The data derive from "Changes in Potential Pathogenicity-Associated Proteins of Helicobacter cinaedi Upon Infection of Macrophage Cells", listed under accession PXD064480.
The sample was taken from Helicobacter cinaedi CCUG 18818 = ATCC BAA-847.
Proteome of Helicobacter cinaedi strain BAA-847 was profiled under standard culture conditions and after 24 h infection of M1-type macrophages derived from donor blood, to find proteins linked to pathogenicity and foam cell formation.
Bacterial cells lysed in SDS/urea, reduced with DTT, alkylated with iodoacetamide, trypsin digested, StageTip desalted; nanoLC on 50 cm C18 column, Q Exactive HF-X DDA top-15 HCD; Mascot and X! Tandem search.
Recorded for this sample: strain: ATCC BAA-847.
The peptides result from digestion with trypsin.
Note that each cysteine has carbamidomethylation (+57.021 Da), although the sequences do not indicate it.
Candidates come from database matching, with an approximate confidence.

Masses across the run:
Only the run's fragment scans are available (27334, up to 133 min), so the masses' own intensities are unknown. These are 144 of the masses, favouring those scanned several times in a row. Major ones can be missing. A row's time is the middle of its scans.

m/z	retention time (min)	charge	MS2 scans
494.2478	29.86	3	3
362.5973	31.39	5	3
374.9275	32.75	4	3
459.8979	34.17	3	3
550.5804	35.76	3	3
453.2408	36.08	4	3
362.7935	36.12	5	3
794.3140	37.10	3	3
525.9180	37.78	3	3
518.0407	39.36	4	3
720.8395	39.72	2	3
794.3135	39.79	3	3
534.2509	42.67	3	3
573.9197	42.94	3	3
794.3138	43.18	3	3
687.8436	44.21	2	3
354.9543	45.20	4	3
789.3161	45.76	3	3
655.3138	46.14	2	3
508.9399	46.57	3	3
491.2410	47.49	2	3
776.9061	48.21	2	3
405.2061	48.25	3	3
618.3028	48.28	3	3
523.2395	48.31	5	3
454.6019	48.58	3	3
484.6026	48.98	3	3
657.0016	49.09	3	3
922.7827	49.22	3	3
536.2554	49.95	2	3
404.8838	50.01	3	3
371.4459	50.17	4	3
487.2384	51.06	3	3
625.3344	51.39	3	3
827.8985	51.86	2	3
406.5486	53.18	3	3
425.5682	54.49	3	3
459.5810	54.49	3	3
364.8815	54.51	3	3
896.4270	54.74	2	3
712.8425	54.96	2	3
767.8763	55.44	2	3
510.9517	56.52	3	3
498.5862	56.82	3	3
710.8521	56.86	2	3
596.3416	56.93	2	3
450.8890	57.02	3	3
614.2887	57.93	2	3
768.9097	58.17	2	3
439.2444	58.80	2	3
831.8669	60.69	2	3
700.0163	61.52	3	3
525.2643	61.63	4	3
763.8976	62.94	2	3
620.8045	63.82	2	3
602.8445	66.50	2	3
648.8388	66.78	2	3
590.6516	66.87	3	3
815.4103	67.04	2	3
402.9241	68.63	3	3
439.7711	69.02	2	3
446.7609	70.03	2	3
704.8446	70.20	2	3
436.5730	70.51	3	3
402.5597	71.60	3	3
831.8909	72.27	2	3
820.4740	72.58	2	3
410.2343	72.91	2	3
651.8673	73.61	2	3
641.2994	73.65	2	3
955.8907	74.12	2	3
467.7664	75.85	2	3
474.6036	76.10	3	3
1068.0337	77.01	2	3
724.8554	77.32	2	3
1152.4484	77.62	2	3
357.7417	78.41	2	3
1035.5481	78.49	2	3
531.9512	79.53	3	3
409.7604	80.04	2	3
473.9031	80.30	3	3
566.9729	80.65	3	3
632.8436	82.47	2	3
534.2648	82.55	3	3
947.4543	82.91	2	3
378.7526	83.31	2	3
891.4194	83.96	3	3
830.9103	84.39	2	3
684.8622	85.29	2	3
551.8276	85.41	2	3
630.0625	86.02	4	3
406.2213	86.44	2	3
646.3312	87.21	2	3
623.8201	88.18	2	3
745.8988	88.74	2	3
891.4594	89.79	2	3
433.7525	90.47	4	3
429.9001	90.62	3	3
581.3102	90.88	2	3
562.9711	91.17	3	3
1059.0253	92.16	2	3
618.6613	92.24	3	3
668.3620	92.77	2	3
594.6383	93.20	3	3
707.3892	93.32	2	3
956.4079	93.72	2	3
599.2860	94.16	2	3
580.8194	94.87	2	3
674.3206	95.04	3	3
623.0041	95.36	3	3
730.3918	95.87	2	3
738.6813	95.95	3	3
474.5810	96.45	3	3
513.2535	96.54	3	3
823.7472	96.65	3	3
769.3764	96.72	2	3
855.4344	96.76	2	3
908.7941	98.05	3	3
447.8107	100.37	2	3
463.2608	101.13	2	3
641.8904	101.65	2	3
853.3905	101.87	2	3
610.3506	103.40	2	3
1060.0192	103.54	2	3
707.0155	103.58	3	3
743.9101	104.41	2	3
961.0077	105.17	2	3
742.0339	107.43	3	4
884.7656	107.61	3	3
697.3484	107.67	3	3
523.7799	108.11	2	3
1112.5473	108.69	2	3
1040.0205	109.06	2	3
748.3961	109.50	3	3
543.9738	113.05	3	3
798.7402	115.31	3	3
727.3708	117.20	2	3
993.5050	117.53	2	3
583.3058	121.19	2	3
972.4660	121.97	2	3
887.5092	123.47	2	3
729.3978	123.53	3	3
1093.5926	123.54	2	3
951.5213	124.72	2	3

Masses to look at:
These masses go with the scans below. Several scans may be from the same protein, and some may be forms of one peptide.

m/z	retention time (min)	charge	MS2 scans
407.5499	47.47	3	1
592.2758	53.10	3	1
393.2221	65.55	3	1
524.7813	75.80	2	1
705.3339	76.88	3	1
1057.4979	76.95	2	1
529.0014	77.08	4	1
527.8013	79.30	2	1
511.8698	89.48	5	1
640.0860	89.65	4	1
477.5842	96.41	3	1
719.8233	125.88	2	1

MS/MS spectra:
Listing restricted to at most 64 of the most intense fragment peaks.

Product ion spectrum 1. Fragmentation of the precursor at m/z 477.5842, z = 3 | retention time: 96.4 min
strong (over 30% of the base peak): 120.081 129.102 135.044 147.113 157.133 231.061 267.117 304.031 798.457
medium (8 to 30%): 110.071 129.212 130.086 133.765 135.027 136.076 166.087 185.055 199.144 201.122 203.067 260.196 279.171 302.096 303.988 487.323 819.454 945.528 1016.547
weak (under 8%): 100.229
What each peak is:
147.113  y1
201.122  b2
279.171  b5^2
129.102  y1-H2O
130.086  y1-NH3
120.081  imm F
Best hit: SIVKESFFNTMK
Posterior probability: 70%
Competing matches: none of these (30%)
Protein: Methyltransferase (HCBAA847_0529, A0AAI8MLK4), if the peptide is right

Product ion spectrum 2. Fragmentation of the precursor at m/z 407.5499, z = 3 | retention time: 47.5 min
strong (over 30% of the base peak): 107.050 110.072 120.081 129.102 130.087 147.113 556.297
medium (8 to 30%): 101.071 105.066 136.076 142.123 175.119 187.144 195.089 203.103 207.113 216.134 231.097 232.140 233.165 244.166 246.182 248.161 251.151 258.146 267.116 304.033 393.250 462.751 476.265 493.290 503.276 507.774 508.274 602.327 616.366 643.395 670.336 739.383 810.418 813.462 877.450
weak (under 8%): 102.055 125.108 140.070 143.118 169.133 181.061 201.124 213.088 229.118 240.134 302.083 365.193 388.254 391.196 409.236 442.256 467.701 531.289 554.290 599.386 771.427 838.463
What each peak is:
147.113  y1
246.182  y2
393.250  y3
643.395  y5
129.102  y1-H2O
130.087  y1-NH3
813.462  y7-CH4SO
187.144  a2
102.055  imm E
110.072  imm H
120.081  imm F
Best hit: LTESM[+15.9949]HIFVK
Posterior probability: 99%
Protein: Hemerythrin HHE cation binding domain protein (HCCG_01179, A0ABN0BAM5)

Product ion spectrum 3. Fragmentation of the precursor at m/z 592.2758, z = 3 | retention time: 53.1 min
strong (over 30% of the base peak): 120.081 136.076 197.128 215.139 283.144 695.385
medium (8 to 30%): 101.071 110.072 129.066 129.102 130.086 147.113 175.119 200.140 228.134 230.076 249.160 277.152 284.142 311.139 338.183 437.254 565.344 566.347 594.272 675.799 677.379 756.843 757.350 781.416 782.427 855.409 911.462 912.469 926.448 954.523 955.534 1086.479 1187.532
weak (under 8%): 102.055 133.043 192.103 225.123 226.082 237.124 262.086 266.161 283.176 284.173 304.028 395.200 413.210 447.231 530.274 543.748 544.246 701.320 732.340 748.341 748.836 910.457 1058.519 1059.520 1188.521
What each peak is:
147.113  y1
284.173  y2
413.210  y3
695.385  y6
855.409  y7
926.448  y8
1086.479  y9
543.748  y9^2
1187.532  y10
594.272  y10^2
675.799  y11^2
732.340  y12^2
311.139  b2
129.102  y1-H2O
130.086  y1-NH3
266.161  y2-H2O
395.200  y3-H2O
677.379  y6-H2O
283.144  a2
249.160  internal YL-CO
262.086  internal TC
277.152  internal YL
283.176  internal PGK
102.055  imm E
110.072  imm H
120.081  imm F
133.043  imm C(cam)
136.076  imm Y
544.246  y9^2 isotope
Best hit: FYLYTCACPGKEHK selected as M+1
Posterior probability: 99%
Protein: Hemerythrin HHE cation binding domain protein (HCCG_01179, A0ABN0BAM5)

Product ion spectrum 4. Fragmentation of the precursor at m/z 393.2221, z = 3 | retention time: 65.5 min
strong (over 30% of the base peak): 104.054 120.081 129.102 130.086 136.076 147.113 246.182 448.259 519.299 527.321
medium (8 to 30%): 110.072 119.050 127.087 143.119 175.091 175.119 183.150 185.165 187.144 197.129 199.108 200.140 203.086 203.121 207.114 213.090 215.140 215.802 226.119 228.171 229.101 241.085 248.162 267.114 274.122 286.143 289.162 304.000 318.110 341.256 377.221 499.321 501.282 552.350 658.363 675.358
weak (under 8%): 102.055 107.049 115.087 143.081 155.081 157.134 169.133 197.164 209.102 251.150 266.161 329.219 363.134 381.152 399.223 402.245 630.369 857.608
What each peak is:
147.113  y1
246.182  y2
377.221  y3
448.259  y4
519.299  y5
341.256  b3
527.321  b5
658.363  b6
129.102  y1-H2O
130.086  y1-NH3
228.171  y2-H2O
630.369  a6
274.122  internal MAA
286.143  internal VAD
318.110  internal ADM
399.223  internal IVAD
104.054  imm M
Best hit: KIVADMAAMVK selected as M+1
Posterior probability: 99%
Protein: Hemerythrin HHE cation binding domain protein (HCCG_01179, A0ABN0BAM5)

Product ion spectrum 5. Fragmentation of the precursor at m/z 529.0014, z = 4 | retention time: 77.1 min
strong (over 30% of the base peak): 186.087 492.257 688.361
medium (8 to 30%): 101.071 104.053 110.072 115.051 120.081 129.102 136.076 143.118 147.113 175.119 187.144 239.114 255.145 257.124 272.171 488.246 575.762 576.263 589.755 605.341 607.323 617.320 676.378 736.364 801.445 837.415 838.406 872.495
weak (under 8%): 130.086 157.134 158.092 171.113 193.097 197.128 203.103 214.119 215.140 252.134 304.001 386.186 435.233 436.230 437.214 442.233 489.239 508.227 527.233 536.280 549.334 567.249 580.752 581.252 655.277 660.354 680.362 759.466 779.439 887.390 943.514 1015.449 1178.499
What each peak is:
175.119  y1
272.171  y2
435.233  y3
492.257  y4
605.341  y5
676.378  y6
239.114  b2
386.186  b3
887.390  b7
1015.449  b8
508.227  b8^2
1178.499  b9
589.755  b9^2
655.277  b10^2
158.092  y1-NH3
255.145  y2-NH3
580.752  b9-H2O^2
581.252  b9-NH3^2
143.118  internal IG-CO
171.113  internal IG
101.071  imm Q
104.053  imm M
110.072  imm H
120.081  imm F
136.076  imm Y
Best hit: THFKDEEQYMQAIGYPR
Posterior probability: 99%
Protein: Hemerythrin HHE cation binding domain protein (HCCG_01179, A0ABN0BAM5)

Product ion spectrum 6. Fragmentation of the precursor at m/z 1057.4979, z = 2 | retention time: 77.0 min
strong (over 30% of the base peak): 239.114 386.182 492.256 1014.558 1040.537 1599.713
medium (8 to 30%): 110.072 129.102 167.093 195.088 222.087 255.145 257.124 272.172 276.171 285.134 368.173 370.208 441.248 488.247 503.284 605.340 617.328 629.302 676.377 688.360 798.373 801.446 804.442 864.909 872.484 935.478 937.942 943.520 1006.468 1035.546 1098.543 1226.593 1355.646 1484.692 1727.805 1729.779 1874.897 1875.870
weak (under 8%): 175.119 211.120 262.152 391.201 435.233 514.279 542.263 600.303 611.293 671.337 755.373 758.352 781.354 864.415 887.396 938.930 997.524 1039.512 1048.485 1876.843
What each peak is:
175.119  y1
272.172  y2
435.233  y3
492.256  y4
605.340  y5
676.377  y6
804.442  y7
935.478  y8
1098.543  y9
1226.593  y10
1355.646  y11
1484.692  y12
1599.713  y13
1727.805  y14
864.415  y14^2
1874.897  y15
937.942  y15^2
1006.468  y16^2
239.114  b2
386.182  b3
514.279  b4
629.302  b5
758.352  b6
887.396  b7
255.145  y2-NH3
368.173  b3-H2O
611.293  b5-H2O
211.120  a2
1048.485  prec-NH3^2
276.171  internal FK
285.134  internal HF
370.208  internal QAIG
391.201  internal FKD
110.072  imm H
864.909  y14^2 isotope
Best hit: THFKDEEQYMQAIGYPR selected as M+1
Posterior probability: 99%
Protein: Hemerythrin HHE cation binding domain protein (HCCG_01179, A0ABN0BAM5)

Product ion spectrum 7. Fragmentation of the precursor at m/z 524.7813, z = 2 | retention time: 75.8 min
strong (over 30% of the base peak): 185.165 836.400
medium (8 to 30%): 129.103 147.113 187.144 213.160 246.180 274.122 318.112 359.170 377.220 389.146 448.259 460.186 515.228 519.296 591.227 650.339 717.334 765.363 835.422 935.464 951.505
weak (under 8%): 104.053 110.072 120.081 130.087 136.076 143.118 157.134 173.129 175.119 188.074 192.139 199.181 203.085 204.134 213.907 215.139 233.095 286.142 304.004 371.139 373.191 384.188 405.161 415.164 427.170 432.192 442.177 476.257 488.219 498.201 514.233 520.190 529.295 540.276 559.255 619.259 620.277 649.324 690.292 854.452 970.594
What each peak is:
147.113  y1
246.180  y2
377.220  y3
448.259  y4
519.296  y5
650.339  y6
765.363  y7
836.400  y8
935.464  y9
213.160  b2
129.103  y1-H2O
130.087  y1-NH3
185.165  a2
203.085  internal MA
274.122  internal MAA
286.142  internal VAD
318.112  internal ADM
373.191  internal AAMV
389.146  internal ADMA
405.161  internal MAAM
104.053  imm M
Best hit: IVADMAAMVK
Posterior probability: 99%
Protein: Hemerythrin HHE cation binding domain protein (HCCG_01179, A0ABN0BAM5)

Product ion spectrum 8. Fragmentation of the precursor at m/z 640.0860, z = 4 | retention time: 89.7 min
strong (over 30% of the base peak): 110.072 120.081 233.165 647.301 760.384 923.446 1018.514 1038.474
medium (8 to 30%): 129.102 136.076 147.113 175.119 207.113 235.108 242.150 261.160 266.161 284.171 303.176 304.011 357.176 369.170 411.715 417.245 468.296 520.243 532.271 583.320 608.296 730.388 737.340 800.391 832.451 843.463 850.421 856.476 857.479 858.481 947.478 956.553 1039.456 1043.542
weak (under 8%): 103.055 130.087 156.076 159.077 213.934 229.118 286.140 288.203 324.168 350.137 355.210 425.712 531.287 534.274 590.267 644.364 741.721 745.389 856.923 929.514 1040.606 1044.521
What each peak is:
147.113  y1
284.171  y2
355.210  y3
468.296  y4
583.320  y5
730.388  y6
843.463  y7
956.553  y8
235.108  b2
608.296  b5
737.340  b6
369.170  b6^2
850.421  b7
425.712  b7^2
800.391  b13^2
856.923  b14^2
1044.521  b17^2
129.102  y1-H2O
130.087  y1-NH3
266.161  y2-H2O
207.113  a2
324.168  internal SVH
357.176  internal IDQ
110.072  imm H
120.081  imm F
Best hit: FSVHHEIIDQQHQILFDLAHK selected as M+2
Posterior probability: 99%
Protein: Hemerythrin HHE cation binding domain protein (HCCG_01179, A0ABN0BAM5)

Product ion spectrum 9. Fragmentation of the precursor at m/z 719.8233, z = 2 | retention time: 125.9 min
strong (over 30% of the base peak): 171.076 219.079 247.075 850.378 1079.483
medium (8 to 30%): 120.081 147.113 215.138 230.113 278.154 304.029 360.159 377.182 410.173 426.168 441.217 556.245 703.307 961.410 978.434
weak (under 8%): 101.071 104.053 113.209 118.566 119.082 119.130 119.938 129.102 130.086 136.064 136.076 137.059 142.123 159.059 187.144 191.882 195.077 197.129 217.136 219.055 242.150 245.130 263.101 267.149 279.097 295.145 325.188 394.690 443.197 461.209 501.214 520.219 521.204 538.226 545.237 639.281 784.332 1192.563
What each peak is:
147.113  y1
278.154  y2
441.217  y3
556.245  y4
703.307  y5
850.378  y6
978.434  y7
1079.483  y8
1192.563  y9
247.075  b2
360.159  b3
461.209  b4
129.102  y1-H2O
130.086  y1-NH3
538.226  y4-H2O
961.410  y7-NH3
443.197  b4-H2O
219.079  a2
187.144  internal IT-CO
197.129  internal IT-H2O
215.138  internal IT
217.136  internal MI-CO
230.113  internal TQ
245.130  internal MI
263.101  internal FD
267.149  internal FF-CO
279.097  internal DY
295.145  internal FF
377.182  internal TQF
410.173  internal FFD
426.168  internal FDY
101.071  imm Q
104.053  imm M
120.081  imm F
136.076  imm Y
Best hit: DMITQFFDYMK
Posterior probability: 99%
Protein: Hemerythrin HHE cation binding domain protein (HCCG_01179, A0ABN0BAM5)

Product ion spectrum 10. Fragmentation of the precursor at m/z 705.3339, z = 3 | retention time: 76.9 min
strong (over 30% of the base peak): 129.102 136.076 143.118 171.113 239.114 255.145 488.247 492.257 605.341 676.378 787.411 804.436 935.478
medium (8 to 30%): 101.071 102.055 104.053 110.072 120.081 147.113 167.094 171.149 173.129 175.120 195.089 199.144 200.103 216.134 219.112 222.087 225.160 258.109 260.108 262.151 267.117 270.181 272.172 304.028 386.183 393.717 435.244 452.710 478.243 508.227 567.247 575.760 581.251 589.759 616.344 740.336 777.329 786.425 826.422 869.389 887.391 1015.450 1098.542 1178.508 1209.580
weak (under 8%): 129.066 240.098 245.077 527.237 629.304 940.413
What each peak is:
175.120  y1
272.172  y2
492.257  y4
605.341  y5
676.378  y6
804.436  y7
935.478  y8
1098.542  y9
239.114  b2
386.183  b3
629.304  b5
887.391  b7
1015.450  b8
508.227  b8^2
1178.508  b9
589.759  b9^2
255.145  y2-NH3
787.411  y7-NH3
1209.580  y10-NH3
740.336  b6-H2O
581.251  b9-NH3^2
143.118  internal IG-CO
171.113  internal IG
200.103  internal QA
240.098  internal EQ-H2O
245.077  internal DE
258.109  internal EQ
260.108  internal MQ
101.071  imm Q
102.055  imm E
104.053  imm M
110.072  imm H
120.081  imm F
136.076  imm Y
Best hit: THFKDEEQYMQAIGYPR selected as M+1
Posterior probability: 99%
Protein: Hemerythrin HHE cation binding domain protein (HCCG_01179, A0ABN0BAM5)

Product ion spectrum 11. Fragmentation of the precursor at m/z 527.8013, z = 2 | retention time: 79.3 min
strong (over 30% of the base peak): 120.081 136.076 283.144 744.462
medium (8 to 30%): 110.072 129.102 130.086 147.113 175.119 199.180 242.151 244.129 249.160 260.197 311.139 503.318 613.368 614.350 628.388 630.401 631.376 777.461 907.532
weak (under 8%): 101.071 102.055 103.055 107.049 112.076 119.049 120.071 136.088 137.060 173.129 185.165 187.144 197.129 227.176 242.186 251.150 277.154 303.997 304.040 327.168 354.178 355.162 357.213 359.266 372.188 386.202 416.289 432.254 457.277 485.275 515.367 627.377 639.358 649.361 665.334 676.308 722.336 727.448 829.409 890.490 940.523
What each peak is:
147.113  y1
260.197  y2
359.266  y3
416.289  y4
503.318  y5
631.376  y6
744.462  y7
907.532  y8
311.139  b2
129.102  y1-H2O
130.086  y1-NH3
242.186  y2-H2O
613.368  y6-H2O
614.350  y6-NH3
283.144  a2
242.151  internal IQ
244.129  internal SGV
249.160  internal YI-CO
277.154  internal YI
357.213  internal SGVL
372.188  internal QSGV
386.202  internal IQSG
101.071  imm Q
120.081  imm F
136.076  imm Y
Best hit: FYIQSGVLK
Posterior probability: 99%
Protein: Methyltransferase (HCBAA847_0529, A0AAI8MLK4)

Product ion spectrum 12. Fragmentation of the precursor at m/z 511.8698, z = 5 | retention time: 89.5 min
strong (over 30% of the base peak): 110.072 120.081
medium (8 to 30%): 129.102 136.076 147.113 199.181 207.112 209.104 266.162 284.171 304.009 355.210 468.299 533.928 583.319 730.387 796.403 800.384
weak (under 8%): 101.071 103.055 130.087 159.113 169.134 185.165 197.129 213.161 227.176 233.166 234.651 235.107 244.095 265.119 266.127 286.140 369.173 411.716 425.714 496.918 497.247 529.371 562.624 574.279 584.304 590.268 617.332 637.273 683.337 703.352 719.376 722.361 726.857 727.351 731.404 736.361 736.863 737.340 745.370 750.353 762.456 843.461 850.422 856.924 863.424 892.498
What each peak is:
147.113  y1
284.171  y2
355.210  y3
468.299  y4
234.651  y4^2
583.319  y5
730.387  y6
843.461  y7
235.107  b2
737.340  b6
369.173  b6^2
850.422  b7
425.714  b7^2
736.361  b12^2
800.384  b13^2
533.928  b13^3
856.924  b14^2
129.102  y1-H2O
130.087  y1-NH3
266.162  y2-H2O
727.351  b12-H2O^2
207.112  a2
199.181  internal II-CO
209.104  internal AH
227.176  internal II
244.095  internal DQ
266.127  internal QH
101.071  imm Q
110.072  imm H
120.081  imm F
736.863  b12^2 isotope
Best hit: FSVHHEIIDQQHQILFDLAHK
Posterior probability: 99%
Protein: Hemerythrin HHE cation binding domain protein (HCCG_01179, A0ABN0BAM5)

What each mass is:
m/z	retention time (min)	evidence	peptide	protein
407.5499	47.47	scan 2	LTESM[+15.9949]HIFVK	Hemerythrin HHE cation binding domain protein (A0ABN0BAM5)
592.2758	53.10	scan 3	FYLYTCACPGKEHK selected as M+1	Hemerythrin HHE cation binding domain protein (A0ABN0BAM5)
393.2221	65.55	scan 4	KIVADMAAMVK selected as M+1	Hemerythrin HHE cation binding domain protein (A0ABN0BAM5)
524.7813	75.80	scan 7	IVADMAAMVK	Hemerythrin HHE cation binding domain protein (A0ABN0BAM5)
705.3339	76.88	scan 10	THFKDEEQYMQAIGYPR selected as M+1	Hemerythrin HHE cation binding domain protein (A0ABN0BAM5)
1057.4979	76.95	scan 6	THFKDEEQYMQAIGYPR selected as M+1	Hemerythrin HHE cation binding domain protein (A0ABN0BAM5)
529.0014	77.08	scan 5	THFKDEEQYMQAIGYPR	Hemerythrin HHE cation binding domain protein (A0ABN0BAM5)
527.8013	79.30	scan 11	FYIQSGVLK	Methyltransferase (A0AAI8MLK4)
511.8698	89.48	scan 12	FSVHHEIIDQQHQILFDLAHK	Hemerythrin HHE cation binding domain protein (A0ABN0BAM5)
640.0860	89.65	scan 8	FSVHHEIIDQQHQILFDLAHK selected as M+2	Hemerythrin HHE cation binding domain protein (A0ABN0BAM5)
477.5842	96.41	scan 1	SIVKESFFNTMK (uncertain)	Methyltransferase (A0AAI8MLK4), if the peptide is right
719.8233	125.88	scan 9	DMITQFFDYMK	Hemerythrin HHE cation binding domain protein (A0ABN0BAM5)

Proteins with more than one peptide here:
- Scans 2, 3, 4, 5, 6, 7, 8, 9, 10 and 12: 7 peptides of Hemerythrin HHE cation binding domain protein (HCCG_01179, A0ABN0BAM5). These scans cover residues 13-33, 49-76, 86-96 and 146-169 of its 191 residues.